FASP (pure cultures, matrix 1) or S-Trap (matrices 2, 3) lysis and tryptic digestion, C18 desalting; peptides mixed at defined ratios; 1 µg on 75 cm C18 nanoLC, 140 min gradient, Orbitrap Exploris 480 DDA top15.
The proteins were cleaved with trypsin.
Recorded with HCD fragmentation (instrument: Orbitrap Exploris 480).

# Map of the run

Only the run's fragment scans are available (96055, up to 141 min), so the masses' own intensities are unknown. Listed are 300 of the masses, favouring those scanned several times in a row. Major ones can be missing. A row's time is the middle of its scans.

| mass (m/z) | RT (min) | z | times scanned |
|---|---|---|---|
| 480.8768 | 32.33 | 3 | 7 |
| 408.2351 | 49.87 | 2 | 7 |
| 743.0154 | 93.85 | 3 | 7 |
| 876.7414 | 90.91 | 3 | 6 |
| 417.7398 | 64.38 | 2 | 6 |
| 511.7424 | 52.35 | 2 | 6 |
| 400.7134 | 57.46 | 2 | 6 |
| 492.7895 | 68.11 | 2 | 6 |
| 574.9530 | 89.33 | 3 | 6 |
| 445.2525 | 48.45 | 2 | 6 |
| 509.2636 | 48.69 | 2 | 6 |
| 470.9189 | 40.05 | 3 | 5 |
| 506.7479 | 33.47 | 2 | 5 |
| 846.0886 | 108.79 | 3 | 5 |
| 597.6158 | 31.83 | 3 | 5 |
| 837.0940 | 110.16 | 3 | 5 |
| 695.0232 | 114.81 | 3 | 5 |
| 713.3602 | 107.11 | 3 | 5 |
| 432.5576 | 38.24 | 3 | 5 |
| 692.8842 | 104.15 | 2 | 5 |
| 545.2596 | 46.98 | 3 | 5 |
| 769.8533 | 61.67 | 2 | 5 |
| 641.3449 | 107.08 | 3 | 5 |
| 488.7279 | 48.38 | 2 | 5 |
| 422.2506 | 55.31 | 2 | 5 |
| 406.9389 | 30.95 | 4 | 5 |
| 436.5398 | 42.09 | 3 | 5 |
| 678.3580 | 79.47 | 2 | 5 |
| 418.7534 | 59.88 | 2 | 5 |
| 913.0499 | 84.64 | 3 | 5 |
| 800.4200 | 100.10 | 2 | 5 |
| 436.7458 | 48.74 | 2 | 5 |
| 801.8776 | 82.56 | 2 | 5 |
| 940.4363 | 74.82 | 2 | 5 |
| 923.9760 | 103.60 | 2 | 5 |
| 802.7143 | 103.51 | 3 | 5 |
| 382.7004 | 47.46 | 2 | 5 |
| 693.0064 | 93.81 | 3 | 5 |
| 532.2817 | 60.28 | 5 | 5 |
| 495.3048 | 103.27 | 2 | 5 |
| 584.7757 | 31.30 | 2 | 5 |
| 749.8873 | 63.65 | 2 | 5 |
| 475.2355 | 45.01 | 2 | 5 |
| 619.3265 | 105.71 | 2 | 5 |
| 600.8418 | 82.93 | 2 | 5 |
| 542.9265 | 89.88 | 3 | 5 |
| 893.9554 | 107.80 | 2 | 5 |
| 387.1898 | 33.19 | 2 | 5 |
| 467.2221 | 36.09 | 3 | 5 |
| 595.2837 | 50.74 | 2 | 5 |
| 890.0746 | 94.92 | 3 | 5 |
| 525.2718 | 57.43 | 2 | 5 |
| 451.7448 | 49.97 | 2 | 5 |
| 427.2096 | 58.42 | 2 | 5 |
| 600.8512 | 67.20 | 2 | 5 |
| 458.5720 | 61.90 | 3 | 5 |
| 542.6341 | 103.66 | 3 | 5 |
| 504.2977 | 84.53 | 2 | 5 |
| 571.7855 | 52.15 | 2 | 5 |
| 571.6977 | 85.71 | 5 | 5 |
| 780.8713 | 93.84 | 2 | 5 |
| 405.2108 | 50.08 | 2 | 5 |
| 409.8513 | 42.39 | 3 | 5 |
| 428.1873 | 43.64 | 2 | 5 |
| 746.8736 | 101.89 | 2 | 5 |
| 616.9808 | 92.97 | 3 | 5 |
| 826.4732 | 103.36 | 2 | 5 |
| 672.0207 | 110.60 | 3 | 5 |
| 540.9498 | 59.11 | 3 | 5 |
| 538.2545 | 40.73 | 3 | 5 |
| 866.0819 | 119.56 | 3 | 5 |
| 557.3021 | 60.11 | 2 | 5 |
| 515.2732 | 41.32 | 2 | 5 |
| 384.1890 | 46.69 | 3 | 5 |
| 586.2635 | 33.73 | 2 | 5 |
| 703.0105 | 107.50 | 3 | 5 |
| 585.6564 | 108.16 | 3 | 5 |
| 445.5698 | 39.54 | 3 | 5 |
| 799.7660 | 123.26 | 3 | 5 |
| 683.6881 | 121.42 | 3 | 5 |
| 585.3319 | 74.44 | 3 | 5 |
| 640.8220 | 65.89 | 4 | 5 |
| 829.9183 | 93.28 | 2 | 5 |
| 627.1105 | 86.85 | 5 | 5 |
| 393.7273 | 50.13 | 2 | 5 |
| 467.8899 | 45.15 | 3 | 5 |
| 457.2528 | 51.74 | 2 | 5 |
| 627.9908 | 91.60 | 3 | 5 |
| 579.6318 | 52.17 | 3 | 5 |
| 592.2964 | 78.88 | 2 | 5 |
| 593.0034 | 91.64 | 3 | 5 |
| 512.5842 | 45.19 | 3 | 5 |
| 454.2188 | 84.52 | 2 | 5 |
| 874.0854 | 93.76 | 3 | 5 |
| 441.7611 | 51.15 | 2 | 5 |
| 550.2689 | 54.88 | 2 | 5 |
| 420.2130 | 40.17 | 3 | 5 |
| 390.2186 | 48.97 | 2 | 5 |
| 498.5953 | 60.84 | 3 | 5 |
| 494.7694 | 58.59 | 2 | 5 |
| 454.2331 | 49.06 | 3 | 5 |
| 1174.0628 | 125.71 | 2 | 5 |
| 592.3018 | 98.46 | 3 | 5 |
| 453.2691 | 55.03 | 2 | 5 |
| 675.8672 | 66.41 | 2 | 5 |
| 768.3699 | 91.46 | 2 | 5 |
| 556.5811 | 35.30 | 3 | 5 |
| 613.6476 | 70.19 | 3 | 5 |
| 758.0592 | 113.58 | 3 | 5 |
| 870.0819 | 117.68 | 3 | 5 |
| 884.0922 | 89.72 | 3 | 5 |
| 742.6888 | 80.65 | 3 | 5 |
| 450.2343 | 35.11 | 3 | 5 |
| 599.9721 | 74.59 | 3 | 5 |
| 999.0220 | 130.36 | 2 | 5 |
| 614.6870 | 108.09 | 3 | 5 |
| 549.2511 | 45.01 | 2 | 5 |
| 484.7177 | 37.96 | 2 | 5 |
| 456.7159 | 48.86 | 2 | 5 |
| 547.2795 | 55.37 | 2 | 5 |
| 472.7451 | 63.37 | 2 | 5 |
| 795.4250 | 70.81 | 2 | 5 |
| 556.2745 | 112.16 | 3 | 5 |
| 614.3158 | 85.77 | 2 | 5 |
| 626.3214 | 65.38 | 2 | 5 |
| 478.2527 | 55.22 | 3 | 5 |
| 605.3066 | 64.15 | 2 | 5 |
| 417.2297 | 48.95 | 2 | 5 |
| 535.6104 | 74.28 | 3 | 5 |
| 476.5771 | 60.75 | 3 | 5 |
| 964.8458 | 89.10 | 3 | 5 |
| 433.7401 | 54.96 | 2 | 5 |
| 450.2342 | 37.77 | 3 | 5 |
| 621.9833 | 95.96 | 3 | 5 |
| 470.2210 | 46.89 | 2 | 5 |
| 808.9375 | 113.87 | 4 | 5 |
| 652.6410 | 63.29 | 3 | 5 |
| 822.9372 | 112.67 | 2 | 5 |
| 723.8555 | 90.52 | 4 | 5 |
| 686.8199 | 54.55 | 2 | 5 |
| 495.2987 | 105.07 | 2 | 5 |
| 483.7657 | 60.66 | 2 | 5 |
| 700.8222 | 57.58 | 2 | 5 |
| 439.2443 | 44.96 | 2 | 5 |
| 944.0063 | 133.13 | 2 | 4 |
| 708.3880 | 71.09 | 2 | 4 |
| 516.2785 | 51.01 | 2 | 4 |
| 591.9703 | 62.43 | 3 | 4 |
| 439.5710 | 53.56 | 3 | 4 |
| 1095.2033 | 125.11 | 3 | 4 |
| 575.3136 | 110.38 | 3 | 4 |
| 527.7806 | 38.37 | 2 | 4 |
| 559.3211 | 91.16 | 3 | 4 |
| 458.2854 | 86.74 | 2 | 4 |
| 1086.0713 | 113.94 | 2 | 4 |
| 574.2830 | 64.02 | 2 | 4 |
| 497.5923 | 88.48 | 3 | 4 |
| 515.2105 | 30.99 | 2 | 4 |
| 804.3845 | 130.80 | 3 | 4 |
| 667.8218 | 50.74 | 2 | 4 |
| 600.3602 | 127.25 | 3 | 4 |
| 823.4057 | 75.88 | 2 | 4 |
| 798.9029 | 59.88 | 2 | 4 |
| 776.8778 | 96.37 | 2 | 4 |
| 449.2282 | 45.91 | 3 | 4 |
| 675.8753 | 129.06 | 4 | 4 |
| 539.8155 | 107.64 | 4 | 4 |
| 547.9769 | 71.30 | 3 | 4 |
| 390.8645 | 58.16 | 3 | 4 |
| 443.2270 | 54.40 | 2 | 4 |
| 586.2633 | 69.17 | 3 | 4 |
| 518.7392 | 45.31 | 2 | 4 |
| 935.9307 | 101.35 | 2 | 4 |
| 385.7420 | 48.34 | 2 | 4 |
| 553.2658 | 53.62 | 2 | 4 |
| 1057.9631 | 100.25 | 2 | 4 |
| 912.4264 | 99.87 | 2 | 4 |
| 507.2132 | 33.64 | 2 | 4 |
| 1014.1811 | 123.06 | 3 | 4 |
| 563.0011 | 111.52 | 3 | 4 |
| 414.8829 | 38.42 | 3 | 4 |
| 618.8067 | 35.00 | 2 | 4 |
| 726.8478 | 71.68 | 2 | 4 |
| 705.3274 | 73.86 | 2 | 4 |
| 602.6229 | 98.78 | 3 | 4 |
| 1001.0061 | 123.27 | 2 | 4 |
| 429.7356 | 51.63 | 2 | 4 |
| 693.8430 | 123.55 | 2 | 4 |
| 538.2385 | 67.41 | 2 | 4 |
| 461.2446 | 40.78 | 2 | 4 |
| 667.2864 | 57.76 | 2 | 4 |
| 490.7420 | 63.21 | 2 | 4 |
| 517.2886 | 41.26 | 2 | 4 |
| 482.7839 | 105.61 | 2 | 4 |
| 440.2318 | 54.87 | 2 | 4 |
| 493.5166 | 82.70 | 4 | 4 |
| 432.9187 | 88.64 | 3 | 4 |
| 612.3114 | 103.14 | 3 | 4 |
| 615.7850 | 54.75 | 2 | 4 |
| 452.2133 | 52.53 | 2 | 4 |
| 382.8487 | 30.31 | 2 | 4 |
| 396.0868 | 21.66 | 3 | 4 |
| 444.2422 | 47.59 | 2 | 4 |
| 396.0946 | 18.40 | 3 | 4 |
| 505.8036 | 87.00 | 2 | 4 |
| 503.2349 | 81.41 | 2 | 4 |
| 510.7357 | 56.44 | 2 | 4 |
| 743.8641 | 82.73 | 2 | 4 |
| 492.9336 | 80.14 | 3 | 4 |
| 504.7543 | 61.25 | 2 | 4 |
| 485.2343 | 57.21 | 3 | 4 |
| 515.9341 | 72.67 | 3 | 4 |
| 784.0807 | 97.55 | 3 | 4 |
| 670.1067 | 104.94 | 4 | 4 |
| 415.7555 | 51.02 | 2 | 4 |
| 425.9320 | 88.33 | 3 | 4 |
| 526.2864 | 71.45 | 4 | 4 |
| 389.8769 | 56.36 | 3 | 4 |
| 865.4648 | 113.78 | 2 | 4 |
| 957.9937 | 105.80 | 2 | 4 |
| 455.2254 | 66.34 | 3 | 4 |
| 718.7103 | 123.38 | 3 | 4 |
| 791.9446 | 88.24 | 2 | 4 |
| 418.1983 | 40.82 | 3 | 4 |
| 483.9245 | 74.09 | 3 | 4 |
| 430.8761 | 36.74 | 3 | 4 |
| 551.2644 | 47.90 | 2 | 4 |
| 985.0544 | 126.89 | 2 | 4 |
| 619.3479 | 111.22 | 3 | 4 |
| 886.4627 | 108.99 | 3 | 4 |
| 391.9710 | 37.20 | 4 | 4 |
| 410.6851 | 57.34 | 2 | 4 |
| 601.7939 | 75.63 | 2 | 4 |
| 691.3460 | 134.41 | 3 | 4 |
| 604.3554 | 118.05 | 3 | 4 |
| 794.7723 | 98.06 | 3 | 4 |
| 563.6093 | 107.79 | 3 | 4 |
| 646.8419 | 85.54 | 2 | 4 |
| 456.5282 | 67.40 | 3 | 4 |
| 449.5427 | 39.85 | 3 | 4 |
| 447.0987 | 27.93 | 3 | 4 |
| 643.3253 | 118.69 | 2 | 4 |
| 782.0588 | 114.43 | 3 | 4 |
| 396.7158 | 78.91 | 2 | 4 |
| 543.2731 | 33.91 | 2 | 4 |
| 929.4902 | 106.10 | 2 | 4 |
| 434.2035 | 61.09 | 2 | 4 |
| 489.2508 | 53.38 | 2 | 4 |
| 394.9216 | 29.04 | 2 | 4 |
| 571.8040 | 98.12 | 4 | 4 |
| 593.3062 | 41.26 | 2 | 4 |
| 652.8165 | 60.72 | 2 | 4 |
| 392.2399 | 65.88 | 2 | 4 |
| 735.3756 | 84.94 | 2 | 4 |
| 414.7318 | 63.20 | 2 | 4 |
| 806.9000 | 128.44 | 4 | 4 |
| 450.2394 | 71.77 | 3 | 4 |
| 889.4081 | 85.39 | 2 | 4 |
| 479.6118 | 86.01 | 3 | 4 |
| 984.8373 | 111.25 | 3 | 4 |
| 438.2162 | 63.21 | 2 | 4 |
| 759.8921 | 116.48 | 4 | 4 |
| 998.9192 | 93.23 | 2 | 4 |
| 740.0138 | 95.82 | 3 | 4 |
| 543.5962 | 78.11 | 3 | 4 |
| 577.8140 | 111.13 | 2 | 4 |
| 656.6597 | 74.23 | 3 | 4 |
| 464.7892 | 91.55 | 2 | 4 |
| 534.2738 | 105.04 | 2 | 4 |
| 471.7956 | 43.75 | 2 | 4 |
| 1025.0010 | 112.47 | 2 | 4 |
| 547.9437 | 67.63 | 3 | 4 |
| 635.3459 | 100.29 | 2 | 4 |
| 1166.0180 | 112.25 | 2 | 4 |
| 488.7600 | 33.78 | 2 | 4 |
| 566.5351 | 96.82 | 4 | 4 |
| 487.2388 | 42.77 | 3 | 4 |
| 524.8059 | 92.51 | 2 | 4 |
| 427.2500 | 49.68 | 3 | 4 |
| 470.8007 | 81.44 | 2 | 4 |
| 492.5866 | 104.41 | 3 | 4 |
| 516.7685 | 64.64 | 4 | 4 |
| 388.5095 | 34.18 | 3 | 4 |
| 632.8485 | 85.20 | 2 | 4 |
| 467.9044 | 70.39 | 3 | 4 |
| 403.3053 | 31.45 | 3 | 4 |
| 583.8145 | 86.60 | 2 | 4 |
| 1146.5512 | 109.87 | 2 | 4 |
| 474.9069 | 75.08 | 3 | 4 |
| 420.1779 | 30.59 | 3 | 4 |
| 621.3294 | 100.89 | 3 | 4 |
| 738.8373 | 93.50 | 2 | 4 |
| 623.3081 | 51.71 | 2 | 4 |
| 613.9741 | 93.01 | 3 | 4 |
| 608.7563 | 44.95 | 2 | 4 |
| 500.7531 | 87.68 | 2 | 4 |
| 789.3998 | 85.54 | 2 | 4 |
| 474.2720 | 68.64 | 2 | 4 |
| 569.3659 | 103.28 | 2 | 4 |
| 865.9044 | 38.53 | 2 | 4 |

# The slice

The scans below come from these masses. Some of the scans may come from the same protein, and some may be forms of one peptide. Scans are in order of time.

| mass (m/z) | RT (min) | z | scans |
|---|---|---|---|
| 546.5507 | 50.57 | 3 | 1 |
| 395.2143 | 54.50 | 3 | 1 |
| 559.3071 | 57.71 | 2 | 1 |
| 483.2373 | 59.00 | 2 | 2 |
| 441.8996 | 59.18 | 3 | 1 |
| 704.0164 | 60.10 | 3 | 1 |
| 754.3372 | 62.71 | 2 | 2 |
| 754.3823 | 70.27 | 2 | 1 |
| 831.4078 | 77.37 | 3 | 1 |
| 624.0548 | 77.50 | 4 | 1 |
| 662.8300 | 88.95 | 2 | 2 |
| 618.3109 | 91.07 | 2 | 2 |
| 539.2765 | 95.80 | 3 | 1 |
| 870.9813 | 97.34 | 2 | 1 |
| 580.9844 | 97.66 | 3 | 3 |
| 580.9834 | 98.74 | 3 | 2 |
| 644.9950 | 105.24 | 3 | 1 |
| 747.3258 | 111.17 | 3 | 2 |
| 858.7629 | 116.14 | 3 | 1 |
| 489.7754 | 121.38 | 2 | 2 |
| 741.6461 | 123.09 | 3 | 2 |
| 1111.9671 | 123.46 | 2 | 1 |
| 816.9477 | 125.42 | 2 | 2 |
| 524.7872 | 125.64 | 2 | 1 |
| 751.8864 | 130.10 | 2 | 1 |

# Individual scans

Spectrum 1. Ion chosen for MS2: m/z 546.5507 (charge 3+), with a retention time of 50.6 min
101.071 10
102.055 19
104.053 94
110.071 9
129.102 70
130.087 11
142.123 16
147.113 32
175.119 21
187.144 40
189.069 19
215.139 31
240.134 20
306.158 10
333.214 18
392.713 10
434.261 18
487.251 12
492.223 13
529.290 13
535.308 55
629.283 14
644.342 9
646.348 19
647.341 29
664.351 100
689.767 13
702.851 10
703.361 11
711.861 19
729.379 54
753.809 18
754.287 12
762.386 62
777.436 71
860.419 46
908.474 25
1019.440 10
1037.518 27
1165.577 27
Top hit: MGADEDGGFEHGEMR, 99%
Peak annotations:
101.071 10 n/a
102.055 19 immonium E
104.053 94 immonium M
110.071 9 immonium H
129.102 70 n/a
130.087 11 n/a
142.123 16 n/a
147.113 32 n/a
175.119 21 y1
187.144 40 n/a
189.069 19 b2
215.139 31 n/a
240.134 20 n/a
306.158 10 y2
333.214 18 n/a
392.713 10 n/a
434.261 18 n/a
487.251 12 n/a
492.223 13 y4
529.290 13 n/a
535.308 55 n/a
629.283 14 y5
644.342 9 n/a
646.348 19 n/a
647.341 29 n/a
664.351 100 n/a
689.767 13 y12^2
702.851 10 n/a
703.361 11 n/a
711.861 19 n/a
729.379 54 n/a
753.809 18 y14^2
754.287 12 n/a
762.386 62 n/a
777.436 71 n/a
860.419 46 n/a
908.474 25 n/a
1019.440 10 y9
1037.518 27 n/a
1165.577 27 n/a
Further peaks fit a co-eluting peptide: ITEKQEMLETTSVK (3+), giving y1 147.113, b2 215.139, y3 333.214, y4 434.261, y5 535.308, y6 664.351, b6 729.379, y7 777.436, b7 860.419, y8 908.474, y9 1037.518, y10 1165.577

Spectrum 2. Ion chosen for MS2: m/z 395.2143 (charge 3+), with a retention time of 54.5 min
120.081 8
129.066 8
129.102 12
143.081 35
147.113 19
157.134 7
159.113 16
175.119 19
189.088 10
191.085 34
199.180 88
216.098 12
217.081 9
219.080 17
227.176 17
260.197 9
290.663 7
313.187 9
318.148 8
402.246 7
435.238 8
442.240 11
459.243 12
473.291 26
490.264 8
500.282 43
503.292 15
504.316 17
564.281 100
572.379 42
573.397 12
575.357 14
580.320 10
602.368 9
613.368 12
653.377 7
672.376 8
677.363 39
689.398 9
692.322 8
Top hit: no peptide assigned

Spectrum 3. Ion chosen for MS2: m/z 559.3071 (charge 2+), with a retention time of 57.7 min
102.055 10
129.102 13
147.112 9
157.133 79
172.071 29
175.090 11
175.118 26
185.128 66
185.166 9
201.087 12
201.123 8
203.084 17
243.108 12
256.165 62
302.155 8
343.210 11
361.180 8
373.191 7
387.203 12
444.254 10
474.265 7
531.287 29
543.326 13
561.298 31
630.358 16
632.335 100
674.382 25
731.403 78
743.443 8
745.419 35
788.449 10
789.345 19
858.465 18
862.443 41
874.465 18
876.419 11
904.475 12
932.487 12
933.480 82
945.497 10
Top hit: AIAMVTSTPAR, 99%
Peak annotations:
102.055 10 n/a
129.102 13 n/a
147.112 9 n/a
157.133 79 a2
172.071 29 n/a
175.090 11 int(AM-CO)
175.118 26 y1
185.128 66 b2
185.166 9 n/a
201.087 12 n/a
201.123 8 int(VT)
203.084 17 int(AM)
243.108 12 n/a
256.165 62 b3
302.155 8 int(AMV)
343.210 11 y3
361.180 8 n/a
373.191 7 n/a
387.203 12 b4
444.254 10 y4
474.265 7 n/a
531.287 29 y5
543.326 13 n/a
561.298 31 n/a
630.358 16 n/a
632.335 100 y6
674.382 25 n/a
731.403 78 y7
743.443 8 n/a
745.419 35 n/a
788.449 10 n/a
789.345 19 n/a
858.465 18 n/a
862.443 41 y8
874.465 18 n/a
876.419 11 n/a
904.475 12 n/a
932.487 12 n/a
933.480 82 y9
945.497 10 n/a
Further peaks fit a co-eluting peptide: GNAEALSLADR (2+), giving b2 172.071, b3 243.108, y3 361.180, y4 474.265, y5 561.298, y6 674.382, y7 745.419, y8 874.465, y9 945.497

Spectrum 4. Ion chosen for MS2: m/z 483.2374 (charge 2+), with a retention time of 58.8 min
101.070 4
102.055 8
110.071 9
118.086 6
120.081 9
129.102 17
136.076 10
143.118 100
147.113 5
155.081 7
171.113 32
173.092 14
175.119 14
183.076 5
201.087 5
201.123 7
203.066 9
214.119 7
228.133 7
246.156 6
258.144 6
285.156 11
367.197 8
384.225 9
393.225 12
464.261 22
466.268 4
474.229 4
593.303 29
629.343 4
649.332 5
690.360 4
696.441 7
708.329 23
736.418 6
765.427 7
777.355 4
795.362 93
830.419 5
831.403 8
Top hit: GLSDEAFAR, 99%
Peak annotations:
101.070 4 n/a
102.055 8 immonium E
110.071 9 n/a
118.086 6 n/a
120.081 9 immonium F
129.102 17 n/a
136.076 10 n/a
143.118 100 a2
147.113 5 n/a
155.081 7 n/a
171.113 32 b2
173.092 14 int(EA-CO)
175.119 14 y1
183.076 5 int(EA-H2O)
201.087 5 int(EA)
201.123 7 int(LS)
203.066 9 int(SD)
214.119 7 n/a
228.133 7 n/a
246.156 6 y2
258.144 6 b3
285.156 11 n/a
367.197 8 n/a
384.225 9 n/a
393.225 12 y3
464.261 22 y4
466.268 4 n/a
474.229 4 parent-H2O^2
593.303 29 y5
629.343 4 n/a
649.332 5 n/a
690.360 4 n/a
696.441 7 n/a
708.329 23 y6
736.418 6 n/a
765.427 7 n/a
777.355 4 y7-H2O
795.362 93 y7
830.419 5 n/a
831.403 8 n/a

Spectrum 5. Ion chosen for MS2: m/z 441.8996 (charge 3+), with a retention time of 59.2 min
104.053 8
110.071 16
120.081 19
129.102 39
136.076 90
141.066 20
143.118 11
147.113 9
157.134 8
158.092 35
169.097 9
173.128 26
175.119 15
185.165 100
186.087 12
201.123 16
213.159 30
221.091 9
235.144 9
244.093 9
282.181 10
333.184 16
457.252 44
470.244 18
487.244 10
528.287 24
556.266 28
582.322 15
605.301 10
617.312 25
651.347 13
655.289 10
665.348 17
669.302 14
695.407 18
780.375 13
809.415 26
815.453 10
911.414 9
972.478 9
Top hit: LVSLMDHAPGQR, 99%
Peak annotations:
104.053 8 immonium M
110.071 16 immonium H
120.081 19 n/a
129.102 39 n/a
136.076 90 n/a
141.066 20 n/a
143.118 11 n/a
147.113 9 n/a
157.134 8 n/a
158.092 35 y1-NH3
169.097 9 int(AP)
173.128 26 int(SL-CO)
175.119 15 y1
185.165 100 a2
186.087 12 int(GQ)
201.123 16 int(SL)
213.159 30 b2
221.091 9 n/a
235.144 9 n/a
244.093 9 n/a
282.181 10 b3-H2O
333.184 16 n/a
457.252 44 y4
470.244 18 n/a
487.244 10 n/a
528.287 24 y5
556.266 28 y10^2
582.322 15 n/a
605.301 10 n/a
617.312 25 n/a
651.347 13 n/a
655.289 10 n/a
665.348 17 y6
669.302 14 n/a
695.407 18 n/a
780.375 13 y7
809.415 26 n/a
815.453 10 n/a
911.414 9 y8
972.478 9 n/a

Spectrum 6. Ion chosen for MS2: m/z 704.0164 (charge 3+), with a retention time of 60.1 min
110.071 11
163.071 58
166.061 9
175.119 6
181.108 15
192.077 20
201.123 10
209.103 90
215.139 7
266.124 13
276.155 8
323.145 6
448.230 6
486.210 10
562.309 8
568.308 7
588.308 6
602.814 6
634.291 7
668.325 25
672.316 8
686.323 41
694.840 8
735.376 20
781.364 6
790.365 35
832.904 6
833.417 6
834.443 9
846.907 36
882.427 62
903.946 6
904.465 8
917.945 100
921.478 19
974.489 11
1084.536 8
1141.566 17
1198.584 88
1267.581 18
Top hit: AYGRPEAEQAGHPSQLAAISG, 90%
Peak annotations:
110.071 11 immonium H
163.071 58 y2
166.061 9 n/a
175.119 6 n/a
181.108 15 n/a
192.077 20 n/a
201.123 10 int(IS)
209.103 90 n/a
215.139 7 n/a
266.124 13 int(AGH)
276.155 8 y3
323.145 6 n/a
448.230 6 b4
486.210 10 n/a
562.309 8 n/a
568.308 7 int(PSQLAA)
588.308 6 n/a
602.814 6 n/a
634.291 7 b12^2
668.325 25 n/a
672.316 8 n/a
686.323 41 n/a
694.840 8 n/a
735.376 20 n/a
781.364 6 b15-H2O^2
790.365 35 b15^2
832.904 6 n/a
833.417 6 n/a
834.443 9 n/a
846.907 36 b16^2
882.427 62 b17^2
903.946 6 n/a
904.465 8 n/a
917.945 100 b18^2
921.478 19 n/a
974.489 11 b19^2
1084.536 8 n/a
1141.566 17 n/a
1198.584 88 n/a
1267.581 18 b12

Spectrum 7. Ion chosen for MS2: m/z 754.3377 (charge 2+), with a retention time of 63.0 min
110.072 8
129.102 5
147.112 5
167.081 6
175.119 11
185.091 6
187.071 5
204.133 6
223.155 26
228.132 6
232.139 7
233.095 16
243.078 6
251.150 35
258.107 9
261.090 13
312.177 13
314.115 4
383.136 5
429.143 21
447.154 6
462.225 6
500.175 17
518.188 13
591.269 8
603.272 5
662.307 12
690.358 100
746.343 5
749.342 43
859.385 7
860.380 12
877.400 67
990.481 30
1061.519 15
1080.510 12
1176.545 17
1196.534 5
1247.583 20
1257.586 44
Top hit: EMADAIQSAETEGR, 99%
Peak annotations:
110.072 8 n/a
129.102 5 n/a
147.112 5 n/a
167.081 6 n/a
175.119 11 y1
185.091 6 n/a
187.071 5 int(AD)
204.133 6 n/a
223.155 26 n/a
228.132 6 n/a
232.139 7 y2
233.095 16 a2
243.078 6 b2-H2O
251.150 35 n/a
258.107 9 int(ADA)
261.090 13 b2
312.177 13 n/a
314.115 4 b3-H2O
383.136 5 n/a
429.143 21 b4-H2O
447.154 6 b4
462.225 6 y4
500.175 17 b5-H2O
518.188 13 b5
591.269 8 y5
603.272 5 n/a
662.307 12 y6
690.358 100 n/a
746.343 5 n/a
749.342 43 y7
859.385 7 y8-H2O
860.380 12 y8-NH3
877.400 67 y8
990.481 30 y9
1061.519 15 y10
1080.510 12 n/a
1176.545 17 y11
1196.534 5 n/a
1247.583 20 y12
1257.586 44 n/a

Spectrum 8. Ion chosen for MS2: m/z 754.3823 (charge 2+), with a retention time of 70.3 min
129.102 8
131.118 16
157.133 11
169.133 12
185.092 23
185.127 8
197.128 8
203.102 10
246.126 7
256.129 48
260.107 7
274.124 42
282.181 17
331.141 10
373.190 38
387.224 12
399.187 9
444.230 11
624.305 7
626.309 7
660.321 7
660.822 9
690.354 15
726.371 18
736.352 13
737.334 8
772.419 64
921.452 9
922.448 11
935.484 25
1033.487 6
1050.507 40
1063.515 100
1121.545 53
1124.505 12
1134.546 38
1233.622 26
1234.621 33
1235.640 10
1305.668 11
Top hit: TTALADYPAASAVEK, 90%
Peak annotations:
129.102 8 y1-H2O
131.118 16 n/a
157.133 11 int(AL-CO)
169.133 12 n/a
185.092 23 b2-H2O
185.127 8 int(AL)
197.128 8 n/a
203.102 10 b2
246.126 7 n/a
256.129 48 b3-H2O
260.107 7 n/a
274.124 42 n/a
282.181 17 n/a
331.141 10 n/a
373.190 38 n/a
387.224 12 b4
399.187 9 n/a
444.230 11 n/a
624.305 7 n/a
626.309 7 n/a
660.321 7 n/a
660.822 9 n/a
690.354 15 n/a
726.371 18 n/a
736.352 13 b7
737.334 8 n/a
772.419 64 y8
921.452 9 n/a
922.448 11 n/a
935.484 25 y9
1033.487 6 y10-NH3
1050.507 40 y10
1063.515 100 n/a
1121.545 53 y11
1124.505 12 n/a
1134.546 38 n/a
1233.622 26 n/a
1234.621 33 y12
1235.640 10 n/a
1305.668 11 y13
Further peaks fit a co-eluting peptide: LC[+57.0215]VAPNVEAQYSR (2+), giving b2 274.124, b3 373.190, b4 444.230, y5 624.305, y9 1063.515, y10 1134.546, y11 1233.622

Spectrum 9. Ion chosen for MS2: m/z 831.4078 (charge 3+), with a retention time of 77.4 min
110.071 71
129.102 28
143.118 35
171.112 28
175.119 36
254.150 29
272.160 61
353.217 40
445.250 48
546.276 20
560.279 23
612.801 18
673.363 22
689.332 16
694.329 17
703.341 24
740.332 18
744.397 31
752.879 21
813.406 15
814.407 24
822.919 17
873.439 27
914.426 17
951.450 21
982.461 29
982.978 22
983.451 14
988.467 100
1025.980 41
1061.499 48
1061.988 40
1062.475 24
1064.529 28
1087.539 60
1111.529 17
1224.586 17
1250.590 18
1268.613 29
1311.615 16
Top hit: GITVASHDDATLSHVDEAIDNGVR, 99%
Peak annotations:
110.071 71 immonium H
129.102 28 n/a
143.118 35 a2
171.112 28 b2
175.119 36 y1
254.150 29 b3-H2O
272.160 61 b3
353.217 40 b4-H2O
445.250 48 y4
546.276 20 n/a
560.279 23 y5
612.801 18 y11^2
673.363 22 y6
689.332 16 n/a
694.329 17 b14-H2O^2
703.341 24 b14^2
740.332 18 n/a
744.397 31 y7
752.879 21 b15^2
813.406 15 n/a
814.407 24 n/a
822.919 17 n/a
873.439 27 y8
914.426 17 n/a
951.450 21 n/a
982.461 29 y18^2
982.978 22 n/a
983.451 14 n/a
988.467 100 y9
1025.980 41 y19^2
1061.499 48 y20^2
1061.988 40 n/a
1062.475 24 n/a
1064.529 28 n/a
1087.539 60 y10
1111.529 17 n/a
1224.586 17 y11
1250.590 18 b13-H2O
1268.613 29 b13
1311.615 16 y12

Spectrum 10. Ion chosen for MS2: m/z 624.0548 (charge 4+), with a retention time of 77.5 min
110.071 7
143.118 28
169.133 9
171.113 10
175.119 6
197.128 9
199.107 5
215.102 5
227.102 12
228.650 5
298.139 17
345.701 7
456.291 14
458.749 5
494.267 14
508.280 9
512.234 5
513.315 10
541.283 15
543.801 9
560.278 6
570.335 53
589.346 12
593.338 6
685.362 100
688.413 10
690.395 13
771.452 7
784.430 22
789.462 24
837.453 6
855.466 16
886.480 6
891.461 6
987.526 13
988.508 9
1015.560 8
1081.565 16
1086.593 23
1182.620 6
Top hit: GITVASHDDATLSHVDEAIDNGVR as its M+1 isotope, 30%; else GLGWHEHSTC[+57.0215]LFRGTERFFR, 10%
Peak annotations (top candidate):
110.071 7 immonium H
143.118 28 a2
169.133 9 n/a
171.113 10 b2
175.119 6 y1
197.128 9 n/a
199.107 5 n/a
215.102 5 n/a
227.102 12 n/a
228.650 5 n/a
298.139 17 n/a
345.701 7 n/a
456.291 14 n/a
458.749 5 n/a
494.267 14 n/a
508.280 9 n/a
512.234 5 n/a
513.315 10 n/a
541.283 15 n/a
543.801 9 n/a
560.278 6 y5
570.335 53 n/a
589.346 12 n/a
593.338 6 n/a
685.362 100 n/a
688.413 10 n/a
690.395 13 n/a
771.452 7 n/a
784.430 22 n/a
789.462 24 n/a
837.453 6 n/a
855.466 16 n/a
886.480 6 n/a
891.461 6 n/a
987.526 13 n/a
988.508 9 n/a
1015.560 8 n/a
1081.565 16 n/a
1086.593 23 n/a
1182.620 6 n/a

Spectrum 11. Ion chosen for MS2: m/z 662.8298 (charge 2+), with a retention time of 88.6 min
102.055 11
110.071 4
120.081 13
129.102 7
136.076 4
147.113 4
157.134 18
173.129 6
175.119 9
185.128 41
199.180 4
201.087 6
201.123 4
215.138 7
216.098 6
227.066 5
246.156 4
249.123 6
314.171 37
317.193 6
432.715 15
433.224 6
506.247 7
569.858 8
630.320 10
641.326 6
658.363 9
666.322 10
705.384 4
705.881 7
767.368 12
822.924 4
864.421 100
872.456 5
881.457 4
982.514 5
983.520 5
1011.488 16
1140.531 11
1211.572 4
Top hit: LAEFPTSFDAAR, 99%
Peak annotations:
102.055 11 immonium E
110.071 4 n/a
120.081 13 immonium F
129.102 7 n/a
136.076 4 n/a
147.113 4 n/a
157.134 18 a2
173.129 6 n/a
175.119 9 y1
185.128 41 b2
199.180 4 n/a
201.087 6 int(AE)
201.123 4 n/a
215.138 7 n/a
216.098 6 n/a
227.066 5 n/a
246.156 4 y2
249.123 6 n/a
314.171 37 b3
317.193 6 y3
432.715 15 y8^2
433.224 6 n/a
506.247 7 y9^2
569.858 8 n/a
630.320 10 n/a
641.326 6 b6-H2O
658.363 9 n/a
666.322 10 y6
705.384 4 n/a
705.881 7 n/a
767.368 12 y7
822.924 4 n/a
864.421 100 y8
872.456 5 n/a
881.457 4 n/a
982.514 5 n/a
983.520 5 n/a
1011.488 16 y9
1140.531 11 y10
1211.572 4 y11

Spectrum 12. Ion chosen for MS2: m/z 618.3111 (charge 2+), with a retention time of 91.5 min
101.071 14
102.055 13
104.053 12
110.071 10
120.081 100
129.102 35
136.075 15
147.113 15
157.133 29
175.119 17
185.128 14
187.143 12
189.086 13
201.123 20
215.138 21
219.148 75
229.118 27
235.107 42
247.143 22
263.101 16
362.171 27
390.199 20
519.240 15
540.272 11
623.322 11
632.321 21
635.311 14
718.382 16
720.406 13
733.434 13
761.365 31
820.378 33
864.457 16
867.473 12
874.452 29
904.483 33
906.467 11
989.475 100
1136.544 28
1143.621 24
Top hit: VFDLELEGADK, 99%
Peak annotations:
101.071 14 n/a
102.055 13 immonium E
104.053 12 n/a
110.071 10 n/a
120.081 100 immonium F
129.102 35 y1-H2O
136.075 15 n/a
147.113 15 y1
157.133 29 n/a
175.119 17 n/a
185.128 14 n/a
187.143 12 n/a
189.086 13 n/a
201.123 20 int(DL-CO)
215.138 21 n/a
219.148 75 a2
229.118 27 int(DL)
235.107 42 int(FD-CO)
247.143 22 b2
263.101 16 int(FD)
362.171 27 b3
390.199 20 y4
519.240 15 y5
540.272 11 n/a
623.322 11 n/a
632.321 21 y6
635.311 14 n/a
718.382 16 n/a
720.406 13 n/a
733.434 13 n/a
761.365 31 y7
820.378 33 n/a
864.457 16 n/a
867.473 12 n/a
874.452 29 y8
904.483 33 n/a
906.467 11 n/a
989.475 100 y9
1136.544 28 y10
1143.621 24 n/a

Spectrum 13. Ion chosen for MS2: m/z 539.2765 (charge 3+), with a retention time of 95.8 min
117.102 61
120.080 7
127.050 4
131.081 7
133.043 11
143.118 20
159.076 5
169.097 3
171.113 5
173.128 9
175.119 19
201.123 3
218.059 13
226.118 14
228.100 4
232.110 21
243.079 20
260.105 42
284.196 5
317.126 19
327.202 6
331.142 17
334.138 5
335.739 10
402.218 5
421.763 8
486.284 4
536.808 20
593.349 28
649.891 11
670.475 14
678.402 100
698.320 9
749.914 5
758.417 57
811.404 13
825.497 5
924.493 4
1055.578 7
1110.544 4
Top hit: ASSIFDAIIEEQHR, 90%
Peak annotations:
117.102 61 n/a
120.080 7 immonium F
127.050 4 n/a
131.081 7 a2
133.043 11 n/a
143.118 20 n/a
159.076 5 b2
169.097 3 n/a
171.113 5 n/a
173.128 9 n/a
175.119 19 y1
201.123 3 n/a
218.059 13 n/a
226.118 14 n/a
228.100 4 b3-H2O
232.110 21 n/a
243.079 20 n/a
260.105 42 n/a
284.196 5 n/a
317.126 19 n/a
327.202 6 n/a
331.142 17 n/a
334.138 5 n/a
335.739 10 n/a
402.218 5 n/a
421.763 8 n/a
486.284 4 n/a
536.808 20 n/a
593.349 28 n/a
649.891 11 n/a
670.475 14 n/a
678.402 100 n/a
698.320 9 y5
749.914 5 n/a
758.417 57 n/a
811.404 13 y6
825.497 5 n/a
924.493 4 y7
1055.578 7 n/a
1110.544 4 y9

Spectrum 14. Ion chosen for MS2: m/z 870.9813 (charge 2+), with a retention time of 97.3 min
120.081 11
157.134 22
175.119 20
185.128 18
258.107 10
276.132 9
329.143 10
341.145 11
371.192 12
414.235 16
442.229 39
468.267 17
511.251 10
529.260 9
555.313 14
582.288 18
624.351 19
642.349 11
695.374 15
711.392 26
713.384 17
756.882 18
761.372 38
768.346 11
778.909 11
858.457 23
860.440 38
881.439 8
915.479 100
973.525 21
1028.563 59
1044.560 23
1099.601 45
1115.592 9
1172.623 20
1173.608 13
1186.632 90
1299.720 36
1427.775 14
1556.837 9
Top hit: AIEGALSALGFSGVGHVR, 90%
Peak annotations:
120.081 11 immonium F
157.134 22 a2
175.119 20 y1
185.128 18 b2
258.107 10 int(EGA)
276.132 9 n/a
329.143 10 n/a
341.145 11 n/a
371.192 12 b4
414.235 16 a5
442.229 39 b5
468.267 17 y4
511.251 10 n/a
529.260 9 n/a
555.313 14 b6
582.288 18 n/a
624.351 19 y6
642.349 11 b7
695.374 15 b8-H2O
711.392 26 y7
713.384 17 b8
756.882 18 n/a
761.372 38 n/a
768.346 11 n/a
778.909 11 y16^2
858.457 23 y8
860.440 38 n/a
881.439 8 n/a
915.479 100 y9
973.525 21 n/a
1028.563 59 y10
1044.560 23 n/a
1099.601 45 y11
1115.592 9 n/a
1172.623 20 n/a
1173.608 13 n/a
1186.632 90 y12
1299.720 36 y13
1427.775 14 y15
1556.837 9 n/a
Further peaks fit a co-eluting peptide: LDPDQGAAIVGGIAAGC[+57.0215]R (2+), giving y8 761.372, y9 860.440, b9 881.439, y10 973.525, y11 1044.560, y12 1115.592, y13 1172.623

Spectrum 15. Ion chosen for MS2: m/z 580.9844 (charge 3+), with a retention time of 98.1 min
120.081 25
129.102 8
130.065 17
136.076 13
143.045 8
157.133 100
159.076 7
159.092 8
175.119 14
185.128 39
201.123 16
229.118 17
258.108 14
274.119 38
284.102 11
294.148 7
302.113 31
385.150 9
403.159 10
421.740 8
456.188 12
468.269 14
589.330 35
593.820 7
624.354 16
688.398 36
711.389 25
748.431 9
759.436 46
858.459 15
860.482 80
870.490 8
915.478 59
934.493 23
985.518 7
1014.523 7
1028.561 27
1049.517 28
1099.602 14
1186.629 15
Same neutral mass as scan 14, at another charge. Recurring here: that scan's y4, y6, y7, y8, y9, y10, y11 and y12.
Top hit: AIEGALSALGFSGVGHVR, 99%
Peak annotations:
120.081 25 immonium F
129.102 8 n/a
130.065 17 n/a
136.076 13 n/a
143.045 8 n/a
157.133 100 a2
159.076 7 int(SA)
159.092 8 n/a
175.119 14 y1
185.128 39 b2
201.123 16 int(LS)
229.118 17 n/a
258.108 14 int(EGA)
274.119 38 n/a
284.102 11 n/a
294.148 7 n/a
302.113 31 n/a
385.150 9 n/a
403.159 10 n/a
421.740 8 n/a
456.188 12 n/a
468.269 14 y4
589.330 35 n/a
593.820 7 y12^2
624.354 16 y6
688.398 36 n/a
711.389 25 y7
748.431 9 n/a
759.436 46 n/a
858.459 15 y8
860.482 80 n/a
870.490 8 n/a
915.478 59 y9
934.493 23 n/a
985.518 7 n/a
1014.523 7 n/a
1028.561 27 y10
1049.517 28 n/a
1099.602 14 y11
1186.629 15 y12

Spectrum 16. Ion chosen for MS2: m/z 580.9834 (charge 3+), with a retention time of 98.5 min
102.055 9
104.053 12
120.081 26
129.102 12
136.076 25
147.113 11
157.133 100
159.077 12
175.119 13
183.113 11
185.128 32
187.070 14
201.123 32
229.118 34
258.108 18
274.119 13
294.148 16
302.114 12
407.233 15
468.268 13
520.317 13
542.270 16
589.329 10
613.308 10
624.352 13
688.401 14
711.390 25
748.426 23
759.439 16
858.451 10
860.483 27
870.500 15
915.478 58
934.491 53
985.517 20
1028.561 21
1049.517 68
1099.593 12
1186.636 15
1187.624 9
Same precursor as scan 15 and at about the same time. Shared peaks include that scan's y4, y6, y7, y8, y9, y10, y11 and y12.
Top hit: AIEGALSALGFSGVGHVR, 99%
Peak annotations:
102.055 9 immonium E
104.053 12 n/a
120.081 26 immonium F
129.102 12 n/a
136.076 25 n/a
147.113 11 n/a
157.133 100 a2
159.077 12 n/a
175.119 13 y1
183.113 11 n/a
185.128 32 b2
187.070 14 n/a
201.123 32 n/a
229.118 34 n/a
258.108 18 int(EGA)
274.119 13 n/a
294.148 16 n/a
302.114 12 n/a
407.233 15 n/a
468.268 13 y4
520.317 13 n/a
542.270 16 n/a
589.329 10 n/a
613.308 10 n/a
624.352 13 y6
688.401 14 n/a
711.390 25 y7
748.426 23 n/a
759.439 16 n/a
858.451 10 y8
860.483 27 n/a
870.500 15 n/a
915.478 58 y9
934.491 53 n/a
985.517 20 n/a
1028.561 21 y10
1049.517 68 n/a
1099.593 12 y11
1186.636 15 y12
1187.624 9 n/a
Further peaks fit a co-eluting peptide: IDGEDLLIM[+15.9949]K (2+), giving y1 147.113, b2 229.118, y2 294.148, y3 407.233, y4 520.317, y6 748.426, y8 934.491, y9 1049.517

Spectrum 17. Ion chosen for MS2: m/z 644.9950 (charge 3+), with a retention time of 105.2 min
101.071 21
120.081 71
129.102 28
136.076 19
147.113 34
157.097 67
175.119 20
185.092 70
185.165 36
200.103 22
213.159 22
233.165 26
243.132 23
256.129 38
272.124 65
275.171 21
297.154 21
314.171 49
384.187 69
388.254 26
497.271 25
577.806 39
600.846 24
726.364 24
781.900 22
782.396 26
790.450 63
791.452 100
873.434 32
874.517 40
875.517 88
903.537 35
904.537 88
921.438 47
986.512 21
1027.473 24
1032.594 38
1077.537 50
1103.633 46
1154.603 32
Top hit: GDVVFFNPALFHAAGTNR, 90%
Peak annotations:
101.071 21 n/a
120.081 71 immonium F
129.102 28 n/a
136.076 19 n/a
147.113 34 n/a
157.097 67 n/a
175.119 20 y1
185.092 70 n/a
185.165 36 n/a
200.103 22 int(AAG)
213.159 22 n/a
233.165 26 n/a
243.132 23 n/a
256.129 38 n/a
272.124 65 b3
275.171 21 n/a
297.154 21 n/a
314.171 49 int(DVV)
384.187 69 n/a
388.254 26 n/a
497.271 25 n/a
577.806 39 y11^2
600.846 24 n/a
726.364 24 y7
781.900 22 y14^2
782.396 26 y14^2+i
790.450 63 n/a
791.452 100 n/a
873.434 32 y8
874.517 40 n/a
875.517 88 n/a
903.537 35 n/a
904.537 88 n/a
921.438 47 n/a
986.512 21 y9
1027.473 24 n/a
1032.594 38 n/a
1077.537 50 n/a
1103.633 46 n/a
1154.603 32 y11

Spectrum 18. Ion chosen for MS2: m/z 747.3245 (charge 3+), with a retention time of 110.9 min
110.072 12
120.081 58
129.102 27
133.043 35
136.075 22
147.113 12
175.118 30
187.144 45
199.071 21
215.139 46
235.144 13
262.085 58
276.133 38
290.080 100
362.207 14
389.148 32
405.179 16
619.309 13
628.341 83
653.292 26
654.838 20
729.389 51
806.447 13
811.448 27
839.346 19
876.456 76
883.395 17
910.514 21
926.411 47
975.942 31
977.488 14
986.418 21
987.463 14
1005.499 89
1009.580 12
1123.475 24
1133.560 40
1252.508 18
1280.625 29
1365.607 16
Top hit: C[+57.0215]EVSADNVLEHFADFESDR, 99%
Peak annotations:
110.072 12 immonium H
120.081 58 immonium F
129.102 27 n/a
133.043 35 a1
136.075 22 n/a
147.113 12 n/a
175.118 30 y1
187.144 45 n/a
199.071 21 n/a
215.139 46 n/a
235.144 13 n/a
262.085 58 a2
276.133 38 n/a
290.080 100 b2
362.207 14 n/a
389.148 32 b3
405.179 16 n/a
619.309 13 n/a
628.341 83 n/a
653.292 26 y5
654.838 20 n/a
729.389 51 n/a
806.447 13 n/a
811.448 27 n/a
839.346 19 y7
876.456 76 n/a
883.395 17 n/a
910.514 21 n/a
926.411 47 y16^2
975.942 31 y17^2
977.488 14 n/a
986.418 21 y8
987.463 14 n/a
1005.499 89 n/a
1009.580 12 n/a
1123.475 24 y9
1133.560 40 n/a
1252.508 18 y10
1280.625 29 n/a
1365.607 16 y11
Further peaks fit a co-eluting peptide: TLFQEFTPLAGDR (2+), giving b2 215.139, b3 362.207, b5 619.309, y6 628.341, y7 729.389, y8 876.456, y9 1005.499, y10 1133.560, y11 1280.625

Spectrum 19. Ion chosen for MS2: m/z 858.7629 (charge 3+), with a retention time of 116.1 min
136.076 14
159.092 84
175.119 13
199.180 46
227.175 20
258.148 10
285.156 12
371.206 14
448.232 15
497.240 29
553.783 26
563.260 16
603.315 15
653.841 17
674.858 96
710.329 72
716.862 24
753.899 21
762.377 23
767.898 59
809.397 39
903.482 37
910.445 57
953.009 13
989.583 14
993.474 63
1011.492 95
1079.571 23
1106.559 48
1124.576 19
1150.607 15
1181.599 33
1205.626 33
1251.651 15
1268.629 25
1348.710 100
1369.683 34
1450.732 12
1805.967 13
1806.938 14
Top hit: TAAVQAHDAQIVTSGITTVFDC[+57.0215]LR, 90%
Peak annotations:
136.076 14 n/a
159.092 84 n/a
175.119 13 y1
199.180 46 n/a
227.175 20 n/a
258.148 10 n/a
285.156 12 n/a
371.206 14 n/a
448.232 15 y3
497.240 29 b10^2
553.783 26 b11^2
563.260 16 y4
603.315 15 b12^2
653.841 17 b13^2
674.858 96 n/a
710.329 72 y5
716.862 24 b15-H2O^2
753.899 21 n/a
762.377 23 n/a
767.898 59 n/a
809.397 39 y6
903.482 37 n/a
910.445 57 y7
953.009 13 n/a
989.583 14 n/a
993.474 63 b10
1011.492 95 y8
1079.571 23 n/a
1106.559 48 b11
1124.576 19 y9
1150.607 15 n/a
1181.599 33 y10
1205.626 33 b12
1251.651 15 n/a
1268.629 25 y11
1348.710 100 n/a
1369.683 34 y12
1450.732 12 b15
1805.967 13 n/a
1806.938 14 n/a

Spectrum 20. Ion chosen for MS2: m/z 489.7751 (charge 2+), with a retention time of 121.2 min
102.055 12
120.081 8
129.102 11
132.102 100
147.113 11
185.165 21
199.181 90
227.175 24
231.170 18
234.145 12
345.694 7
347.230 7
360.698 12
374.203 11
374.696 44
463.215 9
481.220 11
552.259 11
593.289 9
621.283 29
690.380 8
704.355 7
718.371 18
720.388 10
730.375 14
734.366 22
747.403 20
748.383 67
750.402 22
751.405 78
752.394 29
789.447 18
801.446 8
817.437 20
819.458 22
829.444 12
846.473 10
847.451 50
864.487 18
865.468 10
Top hit: no confident match

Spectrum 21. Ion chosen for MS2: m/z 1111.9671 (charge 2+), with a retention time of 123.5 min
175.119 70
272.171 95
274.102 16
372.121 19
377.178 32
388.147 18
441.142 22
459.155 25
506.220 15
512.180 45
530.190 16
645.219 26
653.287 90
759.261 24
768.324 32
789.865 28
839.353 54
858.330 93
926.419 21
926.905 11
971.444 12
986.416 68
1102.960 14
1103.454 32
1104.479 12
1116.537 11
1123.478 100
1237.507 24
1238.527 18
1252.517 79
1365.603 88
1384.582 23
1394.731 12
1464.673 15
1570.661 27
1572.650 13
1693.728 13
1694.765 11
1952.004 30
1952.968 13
Compared with scan 18, this peptide measures about 17.03 Da lighter. Shared peaks include that scan's y1, y5, y7, y8, y9, y10, y11 and y16^2. Shifted by that mass: that scan's b3 to 372.121.
Top hit: C[+39.9949]EVSADNVLEHFADFESDR, 70%
Peak annotations:
175.119 70 y1
272.171 95 n/a
274.102 16 int(SAD)
372.121 19 b3
377.178 32 y3
388.147 18 int(SADN)
441.142 22 b4-H2O
459.155 25 b4
506.220 15 y4
512.180 45 b5-H2O
530.190 16 b5
645.219 26 b6
653.287 90 y5
759.261 24 b7
768.324 32 y6
789.865 28 y13^2
839.353 54 y7
858.330 93 b8
926.419 21 y16^2
926.905 11 n/a
971.444 12 n/a
986.416 68 y8
1102.960 14 parent-H2O^2
1103.454 32 parent-NH3^2
1104.479 12 n/a
1116.537 11 n/a
1123.478 100 y9
1237.507 24 b11
1238.527 18 n/a
1252.517 79 y10
1365.603 88 y11
1384.582 23 b12
1394.731 12 n/a
1464.673 15 y12
1570.661 27 b14
1572.650 13 n/a
1693.728 13 y14
1694.765 11 n/a
1952.004 30 n/a
1952.968 13 n/a

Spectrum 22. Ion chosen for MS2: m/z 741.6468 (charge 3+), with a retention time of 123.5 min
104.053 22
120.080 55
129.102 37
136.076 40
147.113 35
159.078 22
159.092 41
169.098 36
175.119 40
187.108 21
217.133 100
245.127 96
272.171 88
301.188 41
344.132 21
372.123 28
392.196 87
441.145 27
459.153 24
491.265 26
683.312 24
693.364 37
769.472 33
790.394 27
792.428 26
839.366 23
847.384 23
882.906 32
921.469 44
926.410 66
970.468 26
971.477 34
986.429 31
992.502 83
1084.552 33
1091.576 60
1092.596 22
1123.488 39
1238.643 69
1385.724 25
Top hit: C[+39.9949]EVSADNVLEHFADFESDR, 40%
Peak annotations:
104.053 22 n/a
120.080 55 immonium F
129.102 37 n/a
136.076 40 n/a
147.113 35 n/a
159.078 22 n/a
159.092 41 n/a
169.098 36 n/a
175.119 40 y1
187.108 21 n/a
217.133 100 n/a
245.127 96 n/a
272.171 88 n/a
301.188 41 n/a
344.132 21 a3
372.123 28 b3
392.196 87 n/a
441.145 27 b4-H2O
459.153 24 b4
491.265 26 n/a
683.312 24 y11^2
693.364 37 n/a
769.472 33 n/a
790.394 27 n/a
792.428 26 n/a
839.366 23 y7
847.384 23 y14^2
882.906 32 y15^2
921.469 44 n/a
926.410 66 y16^2
970.468 26 n/a
971.477 34 n/a
986.429 31 y8
992.502 83 n/a
1084.552 33 n/a
1091.576 60 n/a
1092.596 22 n/a
1123.488 39 y9
1238.643 69 n/a
1385.724 25 n/a

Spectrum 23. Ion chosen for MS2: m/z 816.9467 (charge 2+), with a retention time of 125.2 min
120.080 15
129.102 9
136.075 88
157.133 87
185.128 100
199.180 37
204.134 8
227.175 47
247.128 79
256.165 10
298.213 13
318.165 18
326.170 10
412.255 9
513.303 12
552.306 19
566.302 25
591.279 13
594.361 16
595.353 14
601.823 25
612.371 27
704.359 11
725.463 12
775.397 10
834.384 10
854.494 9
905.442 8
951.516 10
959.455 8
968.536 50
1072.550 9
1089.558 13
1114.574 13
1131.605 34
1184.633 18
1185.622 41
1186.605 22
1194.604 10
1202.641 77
Top hit: LLANTVIENYAIAID, 99%
Peak annotations:
120.080 15 n/a
129.102 9 n/a
136.075 88 immonium Y
157.133 87 int(LA-CO)
185.128 100 int(LA)
199.180 37 a2
204.134 8 n/a
227.175 47 b2
247.128 79 y2
256.165 10 int(AIA)
298.213 13 b3
318.165 18 y3
326.170 10 n/a
412.255 9 b4
513.303 12 b5
552.306 19 n/a
566.302 25 n/a
591.279 13 n/a
594.361 16 b6-H2O
595.353 14 n/a
601.823 25 n/a
612.371 27 b6
704.359 11 n/a
725.463 12 n/a
775.397 10 n/a
834.384 10 n/a
854.494 9 b8
905.442 8 n/a
951.516 10 b9-NH3
959.455 8 n/a
968.536 50 b9
1072.550 9 n/a
1089.558 13 n/a
1114.574 13 b10-NH3
1131.605 34 b10
1184.633 18 b11-H2O
1185.622 41 b11-NH3
1186.605 22 n/a
1194.604 10 n/a
1202.641 77 b11

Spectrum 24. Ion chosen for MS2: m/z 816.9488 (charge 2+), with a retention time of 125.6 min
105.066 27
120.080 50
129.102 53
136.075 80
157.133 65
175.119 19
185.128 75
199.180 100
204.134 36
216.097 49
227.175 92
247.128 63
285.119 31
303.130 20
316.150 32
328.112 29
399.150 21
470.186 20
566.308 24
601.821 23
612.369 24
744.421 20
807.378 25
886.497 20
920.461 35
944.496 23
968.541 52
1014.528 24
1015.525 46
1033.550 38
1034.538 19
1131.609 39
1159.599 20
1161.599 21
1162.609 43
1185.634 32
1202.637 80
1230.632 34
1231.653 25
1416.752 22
Same precursor as scan 23 and at about the same time. Recurring here: scan 23's b2, b6, b9, b10, b11 and y2.
Top hit: LLANTVIENYAIAID, 90%
Peak annotations:
105.066 27 n/a
120.080 50 n/a
129.102 53 n/a
136.075 80 immonium Y
157.133 65 n/a
175.119 19 n/a
185.128 75 n/a
199.180 100 a2
204.134 36 n/a
216.097 49 n/a
227.175 92 b2
247.128 63 y2
285.119 31 n/a
303.130 20 n/a
316.150 32 n/a
328.112 29 n/a
399.150 21 n/a
470.186 20 n/a
566.308 24 n/a
601.821 23 n/a
612.369 24 b6
744.421 20 n/a
807.378 25 n/a
886.497 20 n/a
920.461 35 n/a
944.496 23 n/a
968.541 52 b9
1014.528 24 n/a
1015.525 46 n/a
1033.550 38 n/a
1034.538 19 n/a
1131.609 39 b10
1159.599 20 n/a
1161.599 21 n/a
1162.609 43 n/a
1185.634 32 n/a
1202.637 80 b11
1230.632 34 n/a
1231.653 25 n/a
1416.752 22 n/a

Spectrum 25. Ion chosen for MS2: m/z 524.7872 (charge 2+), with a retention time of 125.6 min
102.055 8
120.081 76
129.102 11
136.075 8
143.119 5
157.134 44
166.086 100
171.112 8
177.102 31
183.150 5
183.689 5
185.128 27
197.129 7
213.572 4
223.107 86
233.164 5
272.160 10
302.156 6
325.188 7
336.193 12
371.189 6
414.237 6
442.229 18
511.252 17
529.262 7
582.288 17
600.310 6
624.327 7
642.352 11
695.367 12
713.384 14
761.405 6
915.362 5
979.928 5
Against scan 16, the neutral mass is about 692.37 Da lighter. Shared peaks include that scan's b2. Shifted by that mass: that scan's y8 to 166.086 (y1 here), y9 to 223.107 (y2 here), y10 to 336.193 (y3 here).
Top hit: AIEGALSALGF, 98%
Peak annotations:
102.055 8 immonium E
120.081 76 immonium F
129.102 11 n/a
136.075 8 n/a
143.119 5 int(LG-CO)
157.134 44 a2
166.086 100 y1
171.112 8 int(LG)
177.102 31 n/a
183.150 5 n/a
183.689 5 n/a
185.128 27 b2
197.129 7 n/a
213.572 4 n/a
223.107 86 y2
233.164 5 n/a
272.160 10 int(ALS)
302.156 6 n/a
325.188 7 n/a
336.193 12 y3
371.189 6 b4
414.237 6 a5
442.229 18 b5
511.252 17 n/a
529.262 7 n/a
582.288 17 n/a
600.310 6 n/a
624.327 7 b7-H2O
642.352 11 b7
695.367 12 b8-H2O
713.384 14 b8
761.405 6 n/a
915.362 5 n/a
979.928 5 n/a

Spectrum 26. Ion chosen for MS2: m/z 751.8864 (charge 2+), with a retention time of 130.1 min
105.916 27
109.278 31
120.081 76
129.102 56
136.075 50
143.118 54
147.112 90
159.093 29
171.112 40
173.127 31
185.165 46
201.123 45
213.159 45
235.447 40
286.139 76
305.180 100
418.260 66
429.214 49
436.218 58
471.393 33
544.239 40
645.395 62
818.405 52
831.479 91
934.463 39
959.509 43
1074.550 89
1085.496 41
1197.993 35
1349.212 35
Top hit: [-17.0265]-QFGLDQWNILSAK, 99%
Peak annotations:
105.916 27 n/a
109.278 31 n/a
120.081 76 immonium F
129.102 56 y1-H2O
136.075 50 n/a
143.118 54 int(GL-CO)
147.112 90 y1
159.093 29 immonium W
171.112 40 int(GL)
173.127 31 n/a
185.165 46 n/a
201.123 45 y2-NH3
213.159 45 n/a
235.447 40 n/a
286.139 76 int(GLD)
305.180 100 y3
418.260 66 y4
429.214 49 b4
436.218 58 n/a
471.393 33 n/a
544.239 40 b5
645.395 62 y6
818.405 52 n/a
831.479 91 y7
934.463 39 n/a
959.509 43 n/a
1074.550 89 y9
1085.496 41 b9
1197.993 35 n/a
1349.212 35 n/a

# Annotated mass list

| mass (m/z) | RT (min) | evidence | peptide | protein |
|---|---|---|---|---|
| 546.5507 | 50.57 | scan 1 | MGADEDGGFEHGEMR | phnM1 |
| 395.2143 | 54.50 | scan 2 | unknown | - |
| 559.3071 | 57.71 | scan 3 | AIAMVTSTPAR | phnM1 |
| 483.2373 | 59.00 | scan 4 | GLSDEAFAR | phnM1 |
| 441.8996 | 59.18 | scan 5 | LVSLMDHAPGQR | phnM1 |
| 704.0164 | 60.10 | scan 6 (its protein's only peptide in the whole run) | AYGRPEAEQAGHPSQLAAISG | TetR-type transcriptional regulator (Q1M720) (rests on one peptide) |
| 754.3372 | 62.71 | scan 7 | EMADAIQSAETEGR | phnM1 |
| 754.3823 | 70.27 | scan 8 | TTALADYPAASAVEK | Phytanoyl-CoA dioxygenase (Q1MBF6) |
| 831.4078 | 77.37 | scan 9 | GITVASHDDATLSHVDEAIDNGVR | phnM1 |
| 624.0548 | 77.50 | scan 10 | GITVASHDDATLSHVDEAIDNGVR as its M+1 isotope (only a guess) | phnM1, if the peptide is right |
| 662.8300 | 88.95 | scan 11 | LAEFPTSFDAAR | phnM1 |
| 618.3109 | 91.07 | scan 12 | VFDLELEGADK | purS |
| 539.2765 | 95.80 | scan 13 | ASSIFDAIIEEQHR | Phytanoyl-CoA dioxygenase (Q1MBF6) |
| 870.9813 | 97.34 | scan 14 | AIEGALSALGFSGVGHVR | purS |
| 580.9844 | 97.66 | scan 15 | AIEGALSALGFSGVGHVR | purS |
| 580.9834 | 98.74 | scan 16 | AIEGALSALGFSGVGHVR | purS |
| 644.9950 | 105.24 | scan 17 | GDVVFFNPALFHAAGTNR | Phytanoyl-CoA dioxygenase (Q1MBF6) |
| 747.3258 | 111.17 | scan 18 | C[+57.0215]EVSADNVLEHFADFESDR | phnM1 |
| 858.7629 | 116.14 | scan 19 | TAAVQAHDAQIVTSGITTVFDC[+57.0215]LR | phnM1 |
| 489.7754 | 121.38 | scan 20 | unknown | - |
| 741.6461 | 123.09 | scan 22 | C[+39.9949]EVSADNVLEHFADFESDR (only a guess) | phnM1, if the peptide is right |
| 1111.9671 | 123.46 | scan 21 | C[+39.9949]EVSADNVLEHFADFESDR (uncertain) | phnM1, if the peptide is right |
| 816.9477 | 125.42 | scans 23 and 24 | LLANTVIENYAIAID | purS |
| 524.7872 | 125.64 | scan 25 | AIEGALSALGF | purS |
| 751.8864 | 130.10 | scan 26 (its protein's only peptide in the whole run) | [-17.0265]-QFGLDQWNILSAK | Bleomycin resistance protein (A0A179C1C0) (rests on one peptide) |

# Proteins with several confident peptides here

- Scans 1, 3, 4, 5, 7, 9, 11, 18 and 19: 9 peptides of Phosphonate metabolism protein (phnM1, Q1MMZ9, Rhizobium johnstonii). These scans cover residues 87-139, 150-168, 172-183, 200-208, 236-271 and 339-349 of its 390 residues. Scans 10, 21 and 22 may belong here too.
- Scans 8, 13 and 17: 3 peptides of Phytanoyl-CoA dioxygenase (RL4238, Q1MBF6, Rhizobium johnstonii). These scans cover residues 33-47, 100-113 and 268-285 of its 395 residues.
- Scans 12, 14, 15, 16, 23, 24 and 25: 4 peptides of Phosphoribosylformylglycinamidine synthase subunit PurS (purS, A0A8G2MU76, Rhizobium leguminosarum). These scans cover residues 21-38, 42-52 and 66-80 of its 80 residues.